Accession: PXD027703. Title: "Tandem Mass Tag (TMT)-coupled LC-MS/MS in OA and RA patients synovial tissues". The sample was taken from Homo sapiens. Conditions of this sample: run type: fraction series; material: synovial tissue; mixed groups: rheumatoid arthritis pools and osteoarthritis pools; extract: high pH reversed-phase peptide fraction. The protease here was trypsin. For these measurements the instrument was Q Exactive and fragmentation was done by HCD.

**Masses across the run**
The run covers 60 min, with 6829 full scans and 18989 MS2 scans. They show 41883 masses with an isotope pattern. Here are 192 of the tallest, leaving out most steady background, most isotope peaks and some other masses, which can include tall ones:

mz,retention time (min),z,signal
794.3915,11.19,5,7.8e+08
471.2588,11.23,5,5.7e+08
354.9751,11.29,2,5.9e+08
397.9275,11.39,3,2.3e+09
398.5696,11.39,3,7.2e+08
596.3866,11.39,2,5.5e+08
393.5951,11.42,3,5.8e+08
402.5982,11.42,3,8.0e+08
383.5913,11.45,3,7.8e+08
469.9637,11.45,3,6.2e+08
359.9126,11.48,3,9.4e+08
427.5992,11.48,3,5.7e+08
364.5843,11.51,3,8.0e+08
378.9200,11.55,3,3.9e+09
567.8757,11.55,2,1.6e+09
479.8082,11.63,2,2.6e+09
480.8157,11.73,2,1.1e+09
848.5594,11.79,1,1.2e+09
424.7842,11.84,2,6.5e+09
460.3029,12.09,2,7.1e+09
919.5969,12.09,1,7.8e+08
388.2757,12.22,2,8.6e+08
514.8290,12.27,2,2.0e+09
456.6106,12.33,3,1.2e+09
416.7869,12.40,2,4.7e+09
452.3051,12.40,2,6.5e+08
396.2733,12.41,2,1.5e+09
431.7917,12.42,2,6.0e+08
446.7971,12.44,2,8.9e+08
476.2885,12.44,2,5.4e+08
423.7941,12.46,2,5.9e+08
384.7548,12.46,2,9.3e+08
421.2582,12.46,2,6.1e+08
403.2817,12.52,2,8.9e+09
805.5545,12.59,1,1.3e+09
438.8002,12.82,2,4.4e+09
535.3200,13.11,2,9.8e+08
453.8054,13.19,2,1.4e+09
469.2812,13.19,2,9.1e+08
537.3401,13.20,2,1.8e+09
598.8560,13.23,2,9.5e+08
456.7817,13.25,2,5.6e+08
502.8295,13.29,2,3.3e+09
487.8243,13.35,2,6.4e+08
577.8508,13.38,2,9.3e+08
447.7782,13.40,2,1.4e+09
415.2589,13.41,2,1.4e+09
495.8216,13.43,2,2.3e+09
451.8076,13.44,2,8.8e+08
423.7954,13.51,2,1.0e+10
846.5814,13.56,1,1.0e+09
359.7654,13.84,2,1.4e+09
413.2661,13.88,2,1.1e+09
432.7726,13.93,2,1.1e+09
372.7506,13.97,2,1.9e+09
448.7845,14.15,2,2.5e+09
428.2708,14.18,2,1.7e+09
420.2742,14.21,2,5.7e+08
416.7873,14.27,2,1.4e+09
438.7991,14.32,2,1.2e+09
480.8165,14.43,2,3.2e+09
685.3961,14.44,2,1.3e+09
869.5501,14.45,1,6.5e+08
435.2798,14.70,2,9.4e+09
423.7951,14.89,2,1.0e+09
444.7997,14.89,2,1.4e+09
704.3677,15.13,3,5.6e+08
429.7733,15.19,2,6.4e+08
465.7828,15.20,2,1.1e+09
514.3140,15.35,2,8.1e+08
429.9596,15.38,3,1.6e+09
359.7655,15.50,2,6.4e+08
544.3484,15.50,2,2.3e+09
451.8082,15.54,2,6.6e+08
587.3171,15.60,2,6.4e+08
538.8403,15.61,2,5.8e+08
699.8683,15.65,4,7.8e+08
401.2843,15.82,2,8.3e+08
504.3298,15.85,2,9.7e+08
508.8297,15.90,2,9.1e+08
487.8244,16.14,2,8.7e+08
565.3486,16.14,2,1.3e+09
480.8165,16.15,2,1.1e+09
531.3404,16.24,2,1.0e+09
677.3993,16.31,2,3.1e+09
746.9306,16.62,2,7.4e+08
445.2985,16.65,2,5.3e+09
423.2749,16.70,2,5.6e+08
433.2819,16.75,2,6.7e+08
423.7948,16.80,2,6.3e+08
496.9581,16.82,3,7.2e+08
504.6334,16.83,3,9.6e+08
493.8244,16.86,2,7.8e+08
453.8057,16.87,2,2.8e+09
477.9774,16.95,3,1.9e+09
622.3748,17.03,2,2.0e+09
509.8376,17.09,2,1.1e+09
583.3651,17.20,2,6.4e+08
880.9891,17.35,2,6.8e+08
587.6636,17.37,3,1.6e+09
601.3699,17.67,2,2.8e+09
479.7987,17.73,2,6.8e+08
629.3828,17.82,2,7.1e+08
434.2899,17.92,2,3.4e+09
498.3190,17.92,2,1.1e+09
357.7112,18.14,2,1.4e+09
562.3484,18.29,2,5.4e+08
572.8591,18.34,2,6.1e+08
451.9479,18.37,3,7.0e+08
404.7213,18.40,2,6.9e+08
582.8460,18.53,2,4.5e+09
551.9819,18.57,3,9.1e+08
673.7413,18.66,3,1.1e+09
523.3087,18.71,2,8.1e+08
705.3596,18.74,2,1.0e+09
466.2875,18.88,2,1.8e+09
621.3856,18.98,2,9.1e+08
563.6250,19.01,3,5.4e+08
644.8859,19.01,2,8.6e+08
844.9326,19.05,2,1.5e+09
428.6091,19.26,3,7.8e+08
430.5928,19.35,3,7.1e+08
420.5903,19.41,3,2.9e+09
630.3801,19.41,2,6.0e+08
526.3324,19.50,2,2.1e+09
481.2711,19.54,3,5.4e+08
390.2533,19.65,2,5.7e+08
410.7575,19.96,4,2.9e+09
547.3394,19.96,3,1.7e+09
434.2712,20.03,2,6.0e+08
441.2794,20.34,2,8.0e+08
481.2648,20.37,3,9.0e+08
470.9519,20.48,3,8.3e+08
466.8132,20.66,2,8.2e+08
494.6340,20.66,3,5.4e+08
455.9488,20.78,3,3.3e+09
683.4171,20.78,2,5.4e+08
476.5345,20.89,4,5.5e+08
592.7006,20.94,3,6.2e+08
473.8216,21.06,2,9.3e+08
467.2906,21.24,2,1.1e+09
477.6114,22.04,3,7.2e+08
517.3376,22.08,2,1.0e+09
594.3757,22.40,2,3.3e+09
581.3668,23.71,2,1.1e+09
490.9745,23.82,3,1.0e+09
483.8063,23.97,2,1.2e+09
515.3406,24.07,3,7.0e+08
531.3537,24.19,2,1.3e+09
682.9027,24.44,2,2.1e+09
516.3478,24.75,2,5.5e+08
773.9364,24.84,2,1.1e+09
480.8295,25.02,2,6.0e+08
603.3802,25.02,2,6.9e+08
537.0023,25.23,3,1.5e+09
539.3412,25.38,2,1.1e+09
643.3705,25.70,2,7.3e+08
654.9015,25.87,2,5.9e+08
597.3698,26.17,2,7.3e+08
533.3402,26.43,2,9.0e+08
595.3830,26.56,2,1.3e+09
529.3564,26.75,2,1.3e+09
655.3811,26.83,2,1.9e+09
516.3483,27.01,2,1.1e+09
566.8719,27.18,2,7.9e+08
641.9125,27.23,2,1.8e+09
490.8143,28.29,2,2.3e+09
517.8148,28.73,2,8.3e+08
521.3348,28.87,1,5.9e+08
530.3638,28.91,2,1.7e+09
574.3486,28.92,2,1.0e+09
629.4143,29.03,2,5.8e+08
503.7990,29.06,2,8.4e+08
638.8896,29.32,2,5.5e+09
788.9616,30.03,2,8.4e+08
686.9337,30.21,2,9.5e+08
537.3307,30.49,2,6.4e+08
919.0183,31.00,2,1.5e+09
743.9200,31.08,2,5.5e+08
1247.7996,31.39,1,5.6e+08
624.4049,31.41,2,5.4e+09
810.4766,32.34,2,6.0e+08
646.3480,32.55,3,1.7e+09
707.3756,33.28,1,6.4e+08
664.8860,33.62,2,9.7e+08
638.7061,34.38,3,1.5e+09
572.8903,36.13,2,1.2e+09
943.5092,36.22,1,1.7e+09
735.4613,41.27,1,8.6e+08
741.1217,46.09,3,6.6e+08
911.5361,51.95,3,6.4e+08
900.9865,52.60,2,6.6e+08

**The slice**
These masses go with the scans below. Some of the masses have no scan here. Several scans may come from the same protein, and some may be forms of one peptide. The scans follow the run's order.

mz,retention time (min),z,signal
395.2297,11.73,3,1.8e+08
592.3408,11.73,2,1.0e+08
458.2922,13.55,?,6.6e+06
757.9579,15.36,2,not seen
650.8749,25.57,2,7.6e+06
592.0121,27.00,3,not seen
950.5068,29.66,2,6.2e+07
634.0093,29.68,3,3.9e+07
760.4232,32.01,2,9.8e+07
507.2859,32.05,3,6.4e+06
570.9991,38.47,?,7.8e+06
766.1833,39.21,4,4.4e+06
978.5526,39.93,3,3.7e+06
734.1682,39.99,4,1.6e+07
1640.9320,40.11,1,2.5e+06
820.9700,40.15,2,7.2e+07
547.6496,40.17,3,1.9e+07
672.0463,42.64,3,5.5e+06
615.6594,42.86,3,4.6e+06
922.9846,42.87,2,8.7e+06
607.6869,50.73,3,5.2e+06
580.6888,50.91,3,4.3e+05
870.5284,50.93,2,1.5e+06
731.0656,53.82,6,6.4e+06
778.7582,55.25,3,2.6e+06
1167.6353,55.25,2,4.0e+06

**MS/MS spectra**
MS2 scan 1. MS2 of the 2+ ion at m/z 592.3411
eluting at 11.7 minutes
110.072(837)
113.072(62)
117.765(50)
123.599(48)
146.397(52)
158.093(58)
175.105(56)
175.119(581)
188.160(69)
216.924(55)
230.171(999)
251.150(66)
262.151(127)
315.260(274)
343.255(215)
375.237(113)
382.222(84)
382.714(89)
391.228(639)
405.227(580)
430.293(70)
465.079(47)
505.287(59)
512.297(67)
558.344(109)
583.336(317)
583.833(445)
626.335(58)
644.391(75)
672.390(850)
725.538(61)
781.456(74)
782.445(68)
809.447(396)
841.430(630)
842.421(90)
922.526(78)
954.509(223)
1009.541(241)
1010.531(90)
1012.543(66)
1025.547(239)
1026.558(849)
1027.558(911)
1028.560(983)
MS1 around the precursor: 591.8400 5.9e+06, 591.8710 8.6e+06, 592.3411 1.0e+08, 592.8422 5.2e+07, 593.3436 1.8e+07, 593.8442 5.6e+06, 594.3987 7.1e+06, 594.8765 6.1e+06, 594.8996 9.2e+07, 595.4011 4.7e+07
Likeliest peptide: (tmt)-LSQNHISR - 0.99
Annotated peaks: 110.07 is imm H, 158.09 is y1-NH3, 175.12 is y1, 230.17 is cleaved tag, 251.15 is internal HI, 262.15 is y2, 315.26 is a1, 343.26 is b1, 375.24 is y3, 405.23 is b5^2+, 430.29 is b2, 505.29 is b7^2+, 512.30 is y4, 558.34 is b3, 583.34 is parent-H2O^2+, 583.83 is parent-NH3^2+, 626.34 is y5, 644.39 is a4, 672.39 is b4, 781.46 is a5, 809.45 is b5, 841.43 is y7, 922.53 is b6

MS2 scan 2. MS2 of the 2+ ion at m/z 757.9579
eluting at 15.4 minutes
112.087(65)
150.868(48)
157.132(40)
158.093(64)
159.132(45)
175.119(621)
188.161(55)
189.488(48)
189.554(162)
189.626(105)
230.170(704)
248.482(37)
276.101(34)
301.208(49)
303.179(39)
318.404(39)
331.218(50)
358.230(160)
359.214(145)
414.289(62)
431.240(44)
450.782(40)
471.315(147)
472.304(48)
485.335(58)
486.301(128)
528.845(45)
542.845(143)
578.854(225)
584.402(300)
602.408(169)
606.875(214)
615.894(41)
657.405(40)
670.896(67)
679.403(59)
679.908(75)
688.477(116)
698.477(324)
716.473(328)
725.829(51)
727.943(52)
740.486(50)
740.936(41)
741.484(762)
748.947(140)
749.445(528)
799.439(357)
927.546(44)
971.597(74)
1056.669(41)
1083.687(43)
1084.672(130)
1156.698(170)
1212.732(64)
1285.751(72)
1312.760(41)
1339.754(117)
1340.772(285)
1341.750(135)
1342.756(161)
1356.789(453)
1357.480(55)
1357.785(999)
Likeliest peptide: (tmt)-EK(tmt)PSAIQQR - 0.99
Annotated peaks: 112.09 is imm R-NH3, 158.09 is y1-NH3, 175.12 is y1, 230.17 is cleaved tag, 303.18 is y2, 331.22 is a1, 359.21 is b1, 431.24 is y3, 450.78 is b4^2+, 486.30 is b5^2+, 542.85 is b6^2+, 578.85 is y8^2+, 606.88 is b7^2+, 670.90 is b8^2+, 688.48 is a2, 716.47 is b2, 748.95 is parent-H2O^2+, 749.45 is parent-NH3^2+, 799.44 is y7, 971.60 is b5, 1084.67 is b6, 1156.70 is y8, 1212.73 is b7, 1340.77 is b8

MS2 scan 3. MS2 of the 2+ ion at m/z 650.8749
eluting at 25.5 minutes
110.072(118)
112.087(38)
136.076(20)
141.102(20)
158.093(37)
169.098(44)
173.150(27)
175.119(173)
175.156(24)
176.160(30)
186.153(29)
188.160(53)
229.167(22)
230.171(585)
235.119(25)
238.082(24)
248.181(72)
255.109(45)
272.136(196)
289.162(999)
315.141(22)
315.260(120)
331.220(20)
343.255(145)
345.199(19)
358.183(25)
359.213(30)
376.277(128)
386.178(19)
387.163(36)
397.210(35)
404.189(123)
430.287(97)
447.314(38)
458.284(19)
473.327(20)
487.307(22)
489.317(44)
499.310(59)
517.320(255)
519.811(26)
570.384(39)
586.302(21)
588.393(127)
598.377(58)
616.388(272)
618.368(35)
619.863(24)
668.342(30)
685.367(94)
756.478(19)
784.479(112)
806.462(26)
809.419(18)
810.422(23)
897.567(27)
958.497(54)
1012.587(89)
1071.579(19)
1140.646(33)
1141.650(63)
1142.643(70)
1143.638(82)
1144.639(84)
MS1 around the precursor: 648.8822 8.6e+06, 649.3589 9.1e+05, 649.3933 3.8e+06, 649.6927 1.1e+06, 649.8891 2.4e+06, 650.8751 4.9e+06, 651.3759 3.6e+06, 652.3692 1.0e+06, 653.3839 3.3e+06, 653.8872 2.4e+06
Likeliest peptide: (tmt)-ISSVPAIN(deam)NR - 0.99
Annotated peaks: 112.09 is imm R-NH3, 141.10 is internal PA-CO, 158.09 is y1-NH3, 169.10 is internal PA, 175.12 is y1, 230.17 is cleaved tag, 272.14 is y2-NH3, 289.16 is y2, 315.26 is a1, 343.26 is b1, 386.18 is y3-H2O, 387.16 is y3-NH3, 397.21 is internal PAIN(deam), 404.19 is y3, 430.29 is b2, 499.31 is b3-H2O, 517.32 is b3, 588.39 is a4, 598.38 is b4-H2O, 616.39 is b4, 668.34 is y6-NH3, 685.37 is y6, 756.48 is a6, 784.48 is b6, 897.57 is b7, 958.50 is y9, 1012.59 is b8

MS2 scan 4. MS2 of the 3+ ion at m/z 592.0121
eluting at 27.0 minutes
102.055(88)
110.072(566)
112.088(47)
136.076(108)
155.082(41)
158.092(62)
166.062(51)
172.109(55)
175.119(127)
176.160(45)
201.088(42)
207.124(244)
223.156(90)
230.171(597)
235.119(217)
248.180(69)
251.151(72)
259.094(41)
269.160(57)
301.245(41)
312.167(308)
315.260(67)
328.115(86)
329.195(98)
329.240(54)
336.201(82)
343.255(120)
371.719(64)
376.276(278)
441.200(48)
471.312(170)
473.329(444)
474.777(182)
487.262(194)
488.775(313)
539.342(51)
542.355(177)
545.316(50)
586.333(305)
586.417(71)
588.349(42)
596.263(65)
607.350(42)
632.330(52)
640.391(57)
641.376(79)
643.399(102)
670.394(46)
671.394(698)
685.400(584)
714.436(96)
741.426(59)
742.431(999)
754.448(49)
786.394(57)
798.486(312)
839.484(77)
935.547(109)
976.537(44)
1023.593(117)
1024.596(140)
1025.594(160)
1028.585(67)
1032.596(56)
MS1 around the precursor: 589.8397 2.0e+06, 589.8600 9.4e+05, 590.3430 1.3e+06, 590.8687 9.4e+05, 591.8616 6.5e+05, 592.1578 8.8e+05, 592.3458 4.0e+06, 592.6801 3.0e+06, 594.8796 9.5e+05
Likeliest peptide: (tmt)-LQAEAPHIVVGTPGR - 0.99
Annotated peaks: 102.06 is imm E, 110.07 is imm H, 112.09 is imm R-NH3, 155.08 is internal PG, 158.09 is y1-NH3, 175.12 is y1, 201.09 is internal AE, 207.12 is internal PH-CO, 223.16 is internal HI-CO, 230.17 is cleaved tag, 235.12 is internal PH, 251.15 is internal HI, 312.17 is y3-NH3, 315.26 is a1, 329.20 is y3, 343.26 is b1, 471.31 is b2, 487.26 is y5, 488.78 is b7^2+, 542.36 is b3, 545.32 is b8^2+, 586.33 is y6, 643.40 is a4, 671.39 is b4, 685.40 is y7, 714.44 is a5, 742.43 is b5, 798.49 is y8, 839.48 is b6, 935.55 is y9, 976.54 is b7, 1032.60 is y10

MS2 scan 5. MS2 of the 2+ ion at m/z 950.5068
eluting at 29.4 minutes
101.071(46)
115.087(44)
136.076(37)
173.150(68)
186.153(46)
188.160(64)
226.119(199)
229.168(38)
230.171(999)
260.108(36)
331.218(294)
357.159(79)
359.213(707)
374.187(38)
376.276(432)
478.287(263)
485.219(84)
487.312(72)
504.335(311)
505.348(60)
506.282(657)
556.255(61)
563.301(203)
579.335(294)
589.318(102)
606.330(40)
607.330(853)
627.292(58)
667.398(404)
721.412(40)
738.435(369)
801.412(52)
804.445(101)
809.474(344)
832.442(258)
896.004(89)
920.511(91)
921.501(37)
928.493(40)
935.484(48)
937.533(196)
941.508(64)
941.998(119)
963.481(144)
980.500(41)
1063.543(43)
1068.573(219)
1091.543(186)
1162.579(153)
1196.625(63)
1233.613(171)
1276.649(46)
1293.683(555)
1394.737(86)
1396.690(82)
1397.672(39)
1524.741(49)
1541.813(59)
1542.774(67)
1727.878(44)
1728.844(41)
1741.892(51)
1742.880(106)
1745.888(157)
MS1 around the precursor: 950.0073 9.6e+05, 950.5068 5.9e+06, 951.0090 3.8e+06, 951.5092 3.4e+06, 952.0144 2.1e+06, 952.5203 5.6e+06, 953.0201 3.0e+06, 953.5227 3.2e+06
Likeliest peptide: (tmt)-EFTPQMQAAYQK(tmt) - 0.99
Annotated peaks: 101.07 is imm Q, 136.08 is imm Y, 226.12 is internal PQ, 230.17 is cleaved tag, 260.11 is internal QM, 331.22 is a1, 357.16 is internal PQM, 359.21 is b1, 376.28 is y1, 478.29 is a2, 485.22 is internal PQMQ, 487.31 is y2-NH3, 504.34 is y2, 506.28 is b2, 556.26 is internal PQMQA, 579.34 is a3, 589.32 is b3-H2O, 607.33 is b3, 627.29 is internal PQMQAA, 667.40 is y3, 721.41 is y4-NH3, 738.44 is y4, 804.45 is a5, 809.47 is y5, 832.44 is b5, 920.51 is y6-NH3, 935.48 is a6, 937.53 is y6, 941.51 is parent-H2O^2+, 942.00 is parent-NH3^2+, 963.48 is b6, 1063.54 is a7, 1068.57 is y7, 1091.54 is b7, 1162.58 is b8, 1196.63 is y8, 1233.61 is b9, 1276.65 is y9-NH3, 1293.68 is y9, 1394.74 is y10, 1396.69 is b10, 1524.74 is b11, 1541.81 is y11

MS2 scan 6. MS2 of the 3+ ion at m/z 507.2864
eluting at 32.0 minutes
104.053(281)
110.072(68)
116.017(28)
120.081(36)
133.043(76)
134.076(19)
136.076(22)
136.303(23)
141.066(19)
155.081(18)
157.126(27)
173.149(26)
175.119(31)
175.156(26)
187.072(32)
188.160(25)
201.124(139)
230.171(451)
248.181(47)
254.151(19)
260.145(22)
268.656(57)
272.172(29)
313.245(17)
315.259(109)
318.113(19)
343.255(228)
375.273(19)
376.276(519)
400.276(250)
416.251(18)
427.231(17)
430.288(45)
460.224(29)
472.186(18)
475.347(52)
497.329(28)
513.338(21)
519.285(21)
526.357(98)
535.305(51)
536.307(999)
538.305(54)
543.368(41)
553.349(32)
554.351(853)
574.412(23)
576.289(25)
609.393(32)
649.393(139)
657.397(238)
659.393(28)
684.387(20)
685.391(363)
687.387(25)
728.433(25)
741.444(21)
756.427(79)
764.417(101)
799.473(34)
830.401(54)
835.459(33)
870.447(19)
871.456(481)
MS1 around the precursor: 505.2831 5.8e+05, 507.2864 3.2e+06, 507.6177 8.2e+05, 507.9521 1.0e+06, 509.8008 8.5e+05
Likeliest peptide: (tmt)-LGPGMADIC(cam)K(tmt) - 0.99
Annotated peaks: 104.05 is imm M, 133.04 is imm C(cam), 155.08 is internal GP, 187.07 is internal AD, 230.17 is cleaved tag, 260.15 is y2-NH3^2+, 268.66 is y2^2+, 315.26 is a1, 318.11 is internal MAD, 343.26 is b1, 376.28 is y1, 400.28 is b2, 472.19 is internal PGMAD, 497.33 is b3, 519.29 is y2-NH3, 526.36 is a4, 536.31 is y2, 554.35 is b4, 649.39 is y3, 657.40 is a5, 685.39 is b5, 728.43 is a6, 756.43 is b6, 764.42 is y4, 835.46 is y5, 871.46 is b7

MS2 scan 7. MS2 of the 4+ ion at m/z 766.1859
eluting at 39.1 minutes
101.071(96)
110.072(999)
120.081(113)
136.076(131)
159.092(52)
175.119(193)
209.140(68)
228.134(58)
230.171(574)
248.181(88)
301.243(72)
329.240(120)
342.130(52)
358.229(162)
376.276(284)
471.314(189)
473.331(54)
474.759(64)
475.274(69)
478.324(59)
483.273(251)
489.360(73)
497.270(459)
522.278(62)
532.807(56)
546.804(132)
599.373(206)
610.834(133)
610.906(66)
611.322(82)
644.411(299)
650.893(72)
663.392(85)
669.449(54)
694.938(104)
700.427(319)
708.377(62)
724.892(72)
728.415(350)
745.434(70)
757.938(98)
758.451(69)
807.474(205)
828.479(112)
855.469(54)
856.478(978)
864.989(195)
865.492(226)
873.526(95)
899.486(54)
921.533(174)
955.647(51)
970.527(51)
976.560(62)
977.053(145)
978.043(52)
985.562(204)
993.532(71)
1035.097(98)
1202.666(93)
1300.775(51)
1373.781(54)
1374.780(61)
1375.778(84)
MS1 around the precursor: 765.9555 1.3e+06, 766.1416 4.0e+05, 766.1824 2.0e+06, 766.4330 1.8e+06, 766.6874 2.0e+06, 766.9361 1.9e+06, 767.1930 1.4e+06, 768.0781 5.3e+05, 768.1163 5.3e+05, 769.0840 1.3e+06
Likeliest peptide: (tmt)-QIQEQHVQIDVDVSK(tmt)PDLTAALR - 0.99
Annotated peaks: 101.07 is imm Q, 110.07 is imm H, 175.12 is y1, 228.13 is internal VQ, 230.17 is cleaved tag, 358.23 is b1, 471.31 is b2, 497.27 is b6^2+, 546.80 is b7^2+, 599.37 is b3, 610.83 is b8^2+, 644.41 is y6, 650.89 is y10^2+, 700.43 is y11^2+, 724.89 is b10^2+, 728.42 is b4, 757.94 is y12^2+, 807.47 is y13^2+, 828.48 is a5, 856.48 is b5, 864.99 is y14^2+, 865.49 is y14^2+ 13C, 921.53 is y15^2+, 976.56 is y16-H2O^2+, 977.05 is y16-NH3^2+, 985.56 is y16^2+, 993.53 is b6, 1035.10 is y17^2+, 1300.78 is y10

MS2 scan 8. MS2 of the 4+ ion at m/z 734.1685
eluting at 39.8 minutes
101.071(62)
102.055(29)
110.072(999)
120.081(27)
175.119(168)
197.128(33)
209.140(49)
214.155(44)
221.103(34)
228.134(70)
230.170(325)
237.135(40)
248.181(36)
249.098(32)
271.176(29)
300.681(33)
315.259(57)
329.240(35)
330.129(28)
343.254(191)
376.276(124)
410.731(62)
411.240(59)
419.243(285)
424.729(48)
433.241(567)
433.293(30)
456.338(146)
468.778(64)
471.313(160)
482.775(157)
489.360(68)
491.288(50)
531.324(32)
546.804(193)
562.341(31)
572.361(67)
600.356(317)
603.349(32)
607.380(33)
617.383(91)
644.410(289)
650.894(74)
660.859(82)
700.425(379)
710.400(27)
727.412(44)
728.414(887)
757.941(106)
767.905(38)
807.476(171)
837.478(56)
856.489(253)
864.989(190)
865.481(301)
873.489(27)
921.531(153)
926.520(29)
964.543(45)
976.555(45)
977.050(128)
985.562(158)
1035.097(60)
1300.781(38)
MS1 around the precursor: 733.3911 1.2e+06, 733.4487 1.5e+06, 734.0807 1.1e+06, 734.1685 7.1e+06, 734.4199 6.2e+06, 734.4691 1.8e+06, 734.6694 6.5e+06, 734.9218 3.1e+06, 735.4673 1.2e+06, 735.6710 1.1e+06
Against scan 7, this peptide measures about 128.07 Da lighter. The peaks in common include that scan's y10^2+, y11^2+, y12^2+, y13^2+, y14^2+, y15^2+, y16^2+ and y17^2+. Moved by the same mass, divided by the ion's charge: that scan's b3 to 471.31 (b2 here), b4 to 600.36 (b3 here), b5 to 728.41 (b4 here), b6 to 865.48 (b5 here), b6^2+ to 433.24 (b5^2+ here).
Likeliest peptide: (tmt)-IQEQHVQIDVDVSK(tmt)PDLTAALR - 0.99
Annotated peaks: 101.07 is imm Q, 102.06 is imm E, 110.07 is imm H, 175.12 is y1, 209.14 is internal HV-CO, 228.13 is internal VQ, 230.17 is cleaved tag, 237.14 is internal HV, 271.18 is y2-NH3, 315.26 is a1, 330.13 is internal DVD, 343.25 is b1, 424.73 is b5-NH3^2+, 433.24 is b5^2+, 471.31 is b2, 482.78 is b6^2+, 531.32 is y5, 546.80 is b7^2+, 572.36 is a3, 600.36 is b3, 603.35 is b8^2+, 607.38 is y9^2+, 644.41 is y6, 650.89 is y10^2+, 660.86 is b9^2+, 700.43 is y11^2+, 710.40 is b10^2+, 728.41 is b4, 757.94 is y12^2+, 767.91 is b11^2+, 807.48 is y13^2+, 837.48 is a5, 856.49 is y8, 864.99 is y14^2+, 865.48 is b5, 921.53 is y15^2+, 964.54 is b6, 976.56 is y16-H2O^2+, 977.05 is y16-NH3^2+, 985.56 is y16^2+, 1035.10 is y17^2+, 1300.78 is y10

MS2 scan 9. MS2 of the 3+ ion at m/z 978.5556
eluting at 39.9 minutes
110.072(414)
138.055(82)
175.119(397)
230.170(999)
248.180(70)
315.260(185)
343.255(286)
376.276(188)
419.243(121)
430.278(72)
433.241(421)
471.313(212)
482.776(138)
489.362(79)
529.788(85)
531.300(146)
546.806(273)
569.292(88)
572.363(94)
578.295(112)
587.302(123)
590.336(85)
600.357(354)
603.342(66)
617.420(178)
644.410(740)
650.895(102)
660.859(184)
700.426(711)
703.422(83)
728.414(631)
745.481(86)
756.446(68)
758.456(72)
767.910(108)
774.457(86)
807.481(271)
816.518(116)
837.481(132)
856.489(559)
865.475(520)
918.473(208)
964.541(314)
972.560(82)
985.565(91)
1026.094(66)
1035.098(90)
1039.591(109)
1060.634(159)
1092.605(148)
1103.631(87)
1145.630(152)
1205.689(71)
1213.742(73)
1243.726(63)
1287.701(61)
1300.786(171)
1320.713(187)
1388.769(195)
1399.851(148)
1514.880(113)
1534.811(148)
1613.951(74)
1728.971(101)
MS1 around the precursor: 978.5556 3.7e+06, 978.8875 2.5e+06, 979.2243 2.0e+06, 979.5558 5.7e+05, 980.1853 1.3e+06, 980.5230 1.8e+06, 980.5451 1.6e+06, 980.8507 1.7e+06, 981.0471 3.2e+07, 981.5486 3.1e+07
Same neutral mass as scan 8, at another charge and at about the same time. The peaks in common include scan 8's y6, y8, y10, y10^2+, y11^2+, y13^2+, y16^2+ and y17^2+.
Likeliest peptide: (tmt)-IQEQHVQIDVDVSK(tmt)PDLTAALR - 0.99
Annotated peaks: 110.07 is imm H, 175.12 is y1, 230.17 is cleaved tag, 315.26 is a1, 343.26 is b1, 430.28 is y4, 433.24 is b5^2+, 471.31 is b2, 482.78 is b6^2+, 546.81 is b7^2+, 569.29 is internal PDLTAA, 572.36 is a3, 600.36 is b3, 603.34 is b8^2+, 644.41 is y6, 650.90 is y10^2+, 660.86 is b9^2+, 700.43 is y11^2+, 728.41 is b4, 767.91 is b11^2+, 807.48 is y13^2+, 837.48 is a5, 856.49 is y8, 865.48 is b5, 964.54 is b6, 972.56 is parent-H2O^3+, 985.57 is y16^2+, 1026.09 is y17-H2O^2+, 1035.10 is y17^2+, 1039.59 is b14^2+, 1092.61 is b7, 1103.63 is y18^2+, 1145.63 is b16^2+, 1205.69 is b8, 1213.74 is y9, 1287.70 is y21-NH3^2+, 1300.79 is y10, 1320.71 is b9, 1399.85 is y11, 1514.88 is y12, 1534.81 is b11, 1613.95 is y13, 1728.97 is y14

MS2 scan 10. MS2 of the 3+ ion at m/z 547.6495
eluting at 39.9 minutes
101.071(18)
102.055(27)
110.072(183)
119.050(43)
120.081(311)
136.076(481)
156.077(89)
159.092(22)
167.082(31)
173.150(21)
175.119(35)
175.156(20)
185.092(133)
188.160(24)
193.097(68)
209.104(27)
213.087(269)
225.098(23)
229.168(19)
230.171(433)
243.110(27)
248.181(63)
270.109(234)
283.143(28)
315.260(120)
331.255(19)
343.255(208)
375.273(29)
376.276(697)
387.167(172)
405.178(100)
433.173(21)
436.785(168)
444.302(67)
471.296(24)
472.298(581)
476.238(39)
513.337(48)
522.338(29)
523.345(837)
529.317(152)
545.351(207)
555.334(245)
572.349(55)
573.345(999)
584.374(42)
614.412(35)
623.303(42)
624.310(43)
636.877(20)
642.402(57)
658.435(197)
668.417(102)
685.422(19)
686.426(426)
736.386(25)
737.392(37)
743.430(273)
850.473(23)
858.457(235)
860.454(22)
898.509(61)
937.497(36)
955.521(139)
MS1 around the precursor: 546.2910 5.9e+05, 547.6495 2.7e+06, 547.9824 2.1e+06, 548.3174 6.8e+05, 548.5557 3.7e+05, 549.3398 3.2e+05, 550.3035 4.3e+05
Likeliest peptide: (tmt)-IETIPN(deam)GYFK(tmt) - 0.99
Annotated peaks: 102.06 is imm E, 120.08 is imm F, 136.08 is imm Y, 185.09 is internal PN(deam)-CO, 213.09 is internal PN(deam), 230.17 is cleaved tag, 270.11 is internal PN(deam)G, 315.26 is a1, 343.26 is b1, 376.28 is y1, 433.17 is internal PN(deam)GY, 444.30 is a2, 472.30 is b2, 523.35 is y2, 545.35 is a3, 555.33 is b3-H2O, 573.35 is b3, 658.44 is a4, 668.42 is b4-H2O, 686.43 is b4, 743.43 is y4, 858.46 is y5, 898.51 is b6

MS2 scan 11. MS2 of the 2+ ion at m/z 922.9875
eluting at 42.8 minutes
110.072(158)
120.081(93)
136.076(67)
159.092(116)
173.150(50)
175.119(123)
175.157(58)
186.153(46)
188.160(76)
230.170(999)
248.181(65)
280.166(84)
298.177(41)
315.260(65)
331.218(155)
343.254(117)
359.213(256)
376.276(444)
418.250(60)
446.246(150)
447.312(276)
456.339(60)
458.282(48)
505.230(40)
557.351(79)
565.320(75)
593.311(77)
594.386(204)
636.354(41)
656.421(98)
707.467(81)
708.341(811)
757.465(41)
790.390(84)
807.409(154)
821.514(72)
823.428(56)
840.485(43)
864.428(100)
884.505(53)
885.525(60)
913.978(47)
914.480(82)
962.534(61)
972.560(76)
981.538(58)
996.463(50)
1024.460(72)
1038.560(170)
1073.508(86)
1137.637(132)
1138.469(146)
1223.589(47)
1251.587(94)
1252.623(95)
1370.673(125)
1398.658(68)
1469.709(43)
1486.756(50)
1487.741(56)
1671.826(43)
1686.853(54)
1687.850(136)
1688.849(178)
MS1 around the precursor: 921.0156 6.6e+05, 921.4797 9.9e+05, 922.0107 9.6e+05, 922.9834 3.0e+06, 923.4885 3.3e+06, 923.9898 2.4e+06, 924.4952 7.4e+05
Likeliest peptide: (tmt)-ESFDVGC(cam)NLFAK(tmt) - 0.99
Annotated peaks: 120.08 is imm F, 230.17 is cleaved tag, 331.22 is a1, 359.21 is b1, 376.28 is y1, 418.25 is a2, 446.25 is b2, 447.31 is y2, 565.32 is a3, 593.31 is b3, 594.39 is y3, 707.47 is y4, 708.34 is b4, 807.41 is b5, 821.51 is y5, 864.43 is b6, 913.98 is parent-H2O^2+, 914.48 is parent-NH3^2+, 981.54 is y6, 996.46 is a7, 1024.46 is b7, 1038.56 is y7, 1137.64 is y8, 1223.59 is a9, 1251.59 is b9, 1398.66 is b10, 1469.71 is b11, 1486.76 is y11

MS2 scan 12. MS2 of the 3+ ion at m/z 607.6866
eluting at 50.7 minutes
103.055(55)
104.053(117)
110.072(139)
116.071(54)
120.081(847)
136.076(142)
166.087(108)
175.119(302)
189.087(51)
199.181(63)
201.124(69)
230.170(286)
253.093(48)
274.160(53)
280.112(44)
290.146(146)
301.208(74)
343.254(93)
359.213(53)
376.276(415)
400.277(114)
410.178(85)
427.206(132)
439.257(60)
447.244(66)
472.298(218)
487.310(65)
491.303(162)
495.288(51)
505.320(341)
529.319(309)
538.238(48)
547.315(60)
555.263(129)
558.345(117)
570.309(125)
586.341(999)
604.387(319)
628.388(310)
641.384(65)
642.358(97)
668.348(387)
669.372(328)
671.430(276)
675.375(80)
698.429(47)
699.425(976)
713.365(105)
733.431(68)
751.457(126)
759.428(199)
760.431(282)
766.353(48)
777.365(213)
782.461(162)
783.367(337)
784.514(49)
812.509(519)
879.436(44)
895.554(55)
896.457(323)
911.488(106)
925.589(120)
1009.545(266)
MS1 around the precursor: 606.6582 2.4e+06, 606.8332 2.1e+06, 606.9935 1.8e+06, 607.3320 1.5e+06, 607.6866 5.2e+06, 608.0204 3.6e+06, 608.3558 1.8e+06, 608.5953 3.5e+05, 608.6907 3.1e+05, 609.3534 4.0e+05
Likeliest peptide: (tmt)-LENLLLLDLQHN(deam)R - 0.99
Annotated peaks: 110.07 is imm H, 175.12 is y1, 230.17 is cleaved tag, 253.09 is internal HN(deam), 290.15 is y2, 343.25 is b1, 410.18 is y3-NH3, 427.21 is y3, 472.30 is b2, 538.24 is y4-NH3, 555.26 is y4, 558.35 is a3, 586.34 is b3, 668.35 is y5, 671.43 is a4, 675.38 is y11^2+, 699.43 is b4, 766.35 is y6-NH3, 783.37 is y6, 784.51 is a5, 812.51 is b5, 879.44 is y7-NH3, 896.46 is y7, 925.59 is b6, 1009.55 is y8

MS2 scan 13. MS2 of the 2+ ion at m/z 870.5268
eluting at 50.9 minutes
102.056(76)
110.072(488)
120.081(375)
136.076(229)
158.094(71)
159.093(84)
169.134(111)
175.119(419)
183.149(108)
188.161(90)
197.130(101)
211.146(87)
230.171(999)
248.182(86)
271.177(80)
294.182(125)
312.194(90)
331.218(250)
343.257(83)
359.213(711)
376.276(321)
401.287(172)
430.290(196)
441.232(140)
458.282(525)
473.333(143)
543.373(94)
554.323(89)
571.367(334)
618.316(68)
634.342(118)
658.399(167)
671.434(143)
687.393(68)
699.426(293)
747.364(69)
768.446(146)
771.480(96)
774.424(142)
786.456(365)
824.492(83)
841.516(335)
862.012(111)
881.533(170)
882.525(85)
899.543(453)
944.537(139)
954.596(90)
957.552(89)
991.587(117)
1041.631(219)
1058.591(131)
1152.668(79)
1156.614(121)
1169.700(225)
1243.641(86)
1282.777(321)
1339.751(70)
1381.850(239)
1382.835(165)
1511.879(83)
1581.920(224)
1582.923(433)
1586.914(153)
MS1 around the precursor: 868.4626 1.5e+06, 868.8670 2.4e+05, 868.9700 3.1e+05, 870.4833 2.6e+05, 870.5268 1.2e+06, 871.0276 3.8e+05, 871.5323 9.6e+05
Likeliest peptide: (tmt)-EVLQSLPLTEIIR - 0.99
Annotated peaks: 102.06 is imm E, 158.09 is y1-NH3, 175.12 is y1, 183.15 is internal LP-CO, 211.15 is internal LP, 230.17 is cleaved tag, 271.18 is y2-NH3, 294.18 is internal PLT-H2O, 312.19 is internal PLT, 331.22 is a1, 359.21 is b1, 401.29 is y3, 430.29 is a2, 441.23 is internal PLTE, 458.28 is b2, 543.37 is a3, 554.32 is internal PLTEI, 571.37 is b3, 671.43 is a4, 699.43 is b4, 768.45 is b5-H2O, 786.46 is b5, 824.49 is y7-NH3, 841.52 is y7, 862.01 is parent-NH3^2+, 881.53 is b6-H2O, 899.54 is b6, 954.60 is y8, 1041.63 is y9, 1152.67 is y10-NH3, 1169.70 is y10, 1282.78 is y11, 1381.85 is y12

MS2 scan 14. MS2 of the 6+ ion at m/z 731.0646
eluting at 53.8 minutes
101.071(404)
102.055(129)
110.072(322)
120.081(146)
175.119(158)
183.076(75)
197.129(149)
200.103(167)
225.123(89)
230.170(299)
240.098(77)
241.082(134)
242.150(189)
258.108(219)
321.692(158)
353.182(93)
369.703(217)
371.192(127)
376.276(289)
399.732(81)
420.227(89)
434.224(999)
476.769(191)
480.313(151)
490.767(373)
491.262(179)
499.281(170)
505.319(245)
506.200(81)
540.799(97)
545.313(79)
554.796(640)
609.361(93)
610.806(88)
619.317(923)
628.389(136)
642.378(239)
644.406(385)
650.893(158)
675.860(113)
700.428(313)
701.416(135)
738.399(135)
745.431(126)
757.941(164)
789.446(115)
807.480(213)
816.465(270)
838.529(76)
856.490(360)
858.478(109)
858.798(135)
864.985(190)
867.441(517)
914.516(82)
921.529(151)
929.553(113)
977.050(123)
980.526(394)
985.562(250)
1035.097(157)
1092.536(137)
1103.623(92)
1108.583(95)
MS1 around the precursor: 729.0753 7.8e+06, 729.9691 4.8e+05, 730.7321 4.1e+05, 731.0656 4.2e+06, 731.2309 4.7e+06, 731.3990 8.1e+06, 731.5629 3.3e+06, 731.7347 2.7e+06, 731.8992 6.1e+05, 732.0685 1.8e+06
Relative to scan 7, this peptide measures about 1319.63 Da heavier. Shared peaks include scan 7's y10^2+, y11^2+, y12^2+, y13^2+, y14^2+, y15^2+, y16^2+ and y17^2+.
Likeliest peptide: (tmt)-LHEEEIQELQAQIQEQHVQIDVDVSK(tmt)PDLTAALR - 0.99
Annotated peaks: 101.07 is imm Q, 102.06 is imm E, 110.07 is imm H, 175.12 is y1, 200.10 is internal QA, 230.17 is cleaved tag, 240.10 is internal QE-H2O, 242.15 is internal IQ, 258.11 is internal QE, 353.18 is internal EIQ-H2O, 369.70 is b4^2+, 371.19 is internal EIQ, 434.22 is b5^2+, 480.31 is b2, 490.77 is b6^2+, 554.80 is b7^2+, 609.36 is b3, 610.81 is b8-NH3^2+, 619.32 is b8^2+, 642.38 is y10-NH3^2+, 644.41 is y6, 650.89 is y10^2+, 675.86 is b9^2+, 700.43 is y11^2+, 738.40 is b4, 757.94 is y12^2+, 807.48 is y13^2+, 856.49 is y8, 864.99 is y14^2+, 867.44 is b5, 921.53 is y15^2+, 977.05 is y16-NH3^2+, 980.53 is b6, 985.56 is y16^2+, 1035.10 is y17^2+, 1103.62 is y18^2+, 1108.58 is b7

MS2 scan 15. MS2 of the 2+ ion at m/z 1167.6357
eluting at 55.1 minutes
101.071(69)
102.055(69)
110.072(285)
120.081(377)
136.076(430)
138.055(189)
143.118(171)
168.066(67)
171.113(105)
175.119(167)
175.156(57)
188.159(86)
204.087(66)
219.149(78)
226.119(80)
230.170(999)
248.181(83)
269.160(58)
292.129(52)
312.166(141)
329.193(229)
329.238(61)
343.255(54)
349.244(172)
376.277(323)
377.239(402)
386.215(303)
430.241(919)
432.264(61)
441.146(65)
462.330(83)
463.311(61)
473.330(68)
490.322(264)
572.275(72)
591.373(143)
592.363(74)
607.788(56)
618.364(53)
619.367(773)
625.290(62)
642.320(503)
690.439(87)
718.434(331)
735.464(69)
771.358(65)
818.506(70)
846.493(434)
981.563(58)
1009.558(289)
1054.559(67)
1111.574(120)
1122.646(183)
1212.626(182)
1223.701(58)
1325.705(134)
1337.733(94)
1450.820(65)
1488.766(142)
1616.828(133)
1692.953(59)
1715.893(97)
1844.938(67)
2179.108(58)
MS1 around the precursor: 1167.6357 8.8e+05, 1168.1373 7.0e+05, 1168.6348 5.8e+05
Likeliest peptide: (tmt)-FLEVQYLTGGLIEPDTPGR - 0.99
Annotated peaks: 101.07 is imm Q, 102.06 is imm E, 120.08 is imm F, 136.08 is imm Y, 143.12 is internal GL-CO, 171.11 is internal GL, 175.12 is y1, 230.17 is cleaved tag, 292.13 is internal QY, 312.17 is y3-NH3, 329.19 is y3, 349.24 is a1, 377.24 is b1, 430.24 is y4, 462.33 is a2, 490.32 is b2, 591.37 is a3, 619.37 is b3, 625.29 is y6-NH3, 642.32 is y6, 690.44 is a4, 718.43 is b4, 771.36 is y7, 846.49 is b5, 981.56 is a6, 1009.56 is b6, 1054.56 is y10, 1111.57 is y11, 1122.65 is b7, 1212.63 is y12, 1223.70 is b8, 1325.71 is y13, 1337.73 is b10, 1450.82 is b11, 1488.77 is y14, 1616.83 is y15, 1692.95 is b13, 1715.89 is y16, 1844.94 is y17

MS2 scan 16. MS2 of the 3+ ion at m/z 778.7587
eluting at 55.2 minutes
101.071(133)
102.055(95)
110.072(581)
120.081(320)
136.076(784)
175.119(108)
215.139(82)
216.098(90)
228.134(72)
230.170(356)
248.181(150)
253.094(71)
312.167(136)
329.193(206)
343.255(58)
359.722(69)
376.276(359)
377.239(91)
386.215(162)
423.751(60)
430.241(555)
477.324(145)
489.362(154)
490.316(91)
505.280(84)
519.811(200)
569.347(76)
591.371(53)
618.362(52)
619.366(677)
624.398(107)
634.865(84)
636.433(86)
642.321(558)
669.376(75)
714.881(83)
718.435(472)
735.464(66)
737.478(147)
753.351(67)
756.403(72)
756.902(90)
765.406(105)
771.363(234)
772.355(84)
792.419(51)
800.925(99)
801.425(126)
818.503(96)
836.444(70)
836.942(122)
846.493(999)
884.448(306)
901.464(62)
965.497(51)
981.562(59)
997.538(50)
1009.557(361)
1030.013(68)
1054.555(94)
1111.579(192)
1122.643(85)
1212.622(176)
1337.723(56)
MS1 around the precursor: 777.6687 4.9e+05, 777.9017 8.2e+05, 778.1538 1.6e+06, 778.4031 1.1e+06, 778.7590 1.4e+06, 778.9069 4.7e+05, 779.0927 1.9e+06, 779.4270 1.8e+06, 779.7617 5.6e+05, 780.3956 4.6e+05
The same neutral mass as scan 15, at another charge and at about the same time. Shared peaks include scan 15's y1, y3, y4, y6, y7, y10, y11 and y12.
Likeliest peptide: (tmt)-FLEVQYLTGGLIEPDTPGR - 0.99
Annotated peaks: 101.07 is imm Q, 102.06 is imm E, 120.08 is imm F, 136.08 is imm Y, 175.12 is y1, 215.14 is internal LT, 216.10 is internal TGG, 228.13 is internal VQ, 230.17 is cleaved tag, 312.17 is y3-NH3, 329.19 is y3, 377.24 is b1, 430.24 is y4, 591.37 is a3, 619.37 is b3, 642.32 is y6, 718.44 is b4, 753.35 is y7-H2O, 771.36 is y7, 818.50 is a5, 846.49 is b5, 884.45 is y8, 981.56 is a6, 997.54 is y9, 1009.56 is b6, 1054.56 is y10, 1111.58 is y11, 1122.64 is b7, 1212.62 is y12, 1337.72 is b10

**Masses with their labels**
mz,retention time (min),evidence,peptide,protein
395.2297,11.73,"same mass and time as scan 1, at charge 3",(tmt)-LSQNHISR,PRELP
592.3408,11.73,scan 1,(tmt)-LSQNHISR,PRELP
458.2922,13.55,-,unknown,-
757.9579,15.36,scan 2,(tmt)-EK(tmt)PSAIQQR,EIF4A2 (or a close relative)
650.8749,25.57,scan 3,(tmt)-ISSVPAIN(deam)NR,PRELP
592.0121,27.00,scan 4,(tmt)-LQAEAPHIVVGTPGR,EIF4A2
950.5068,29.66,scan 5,(tmt)-EFTPQMQAAYQK(tmt),HBD (or a close relative)
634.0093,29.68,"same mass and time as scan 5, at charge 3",(tmt)-EFTPQMQAAYQK(tmt),HBD (or a close relative)
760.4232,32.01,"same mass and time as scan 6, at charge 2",(tmt)-LGPGMADIC(cam)K(tmt),PSAP
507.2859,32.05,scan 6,(tmt)-LGPGMADIC(cam)K(tmt),PSAP
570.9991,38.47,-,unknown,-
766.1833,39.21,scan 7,(tmt)-QIQEQHVQIDVDVSK(tmt)PDLTAALR,VIM
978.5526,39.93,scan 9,(tmt)-IQEQHVQIDVDVSK(tmt)PDLTAALR,VIM
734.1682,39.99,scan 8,(tmt)-IQEQHVQIDVDVSK(tmt)PDLTAALR,VIM
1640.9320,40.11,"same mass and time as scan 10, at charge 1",(tmt)-IETIPN(deam)GYFK(tmt),PRELP
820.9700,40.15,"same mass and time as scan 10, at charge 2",(tmt)-IETIPN(deam)GYFK(tmt),PRELP
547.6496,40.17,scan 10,(tmt)-IETIPN(deam)GYFK(tmt),PRELP
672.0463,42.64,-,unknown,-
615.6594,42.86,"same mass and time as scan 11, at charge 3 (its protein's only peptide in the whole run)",(tmt)-ESFDVGC(cam)NLFAK(tmt),CLIC2 (rests on one peptide)
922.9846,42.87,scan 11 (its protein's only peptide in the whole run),(tmt)-ESFDVGC(cam)NLFAK(tmt),CLIC2 (rests on one peptide)
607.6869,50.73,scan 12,(tmt)-LENLLLLDLQHN(deam)R,PRELP
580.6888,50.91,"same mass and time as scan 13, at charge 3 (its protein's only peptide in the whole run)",(tmt)-EVLQSLPLTEIIR,STAT2 (rests on one peptide)
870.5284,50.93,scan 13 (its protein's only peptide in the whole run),(tmt)-EVLQSLPLTEIIR,STAT2 (rests on one peptide)
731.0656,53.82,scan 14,(tmt)-LHEEEIQELQAQIQEQHVQIDVDVSK(tmt)PDLTAALR,VIM
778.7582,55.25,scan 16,(tmt)-FLEVQYLTGGLIEPDTPGR,PLEC
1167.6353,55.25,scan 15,(tmt)-FLEVQYLTGGLIEPDTPGR,PLEC

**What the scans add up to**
- Scans 1, 3, 10 and 12: 4 peptides of Prolargin (PRELP, P51888). These scans cover residues 178-185, 194-206, 254-263 and 303-312 of its 382 residues.
- Scans 2 and 4: 2 peptides of Eukaryotic initiation factor 4A-II (EIF4A2, Q14240). These scans cover residues 54-62 and 148-162 of its 407 residues. 1 of the peptides could also come from a close relative.
- Scans 7, 8, 9 and 14: 3 peptides of Vimentin (VIM, P08670). These scans cover residues 237-270 of its 466 residues.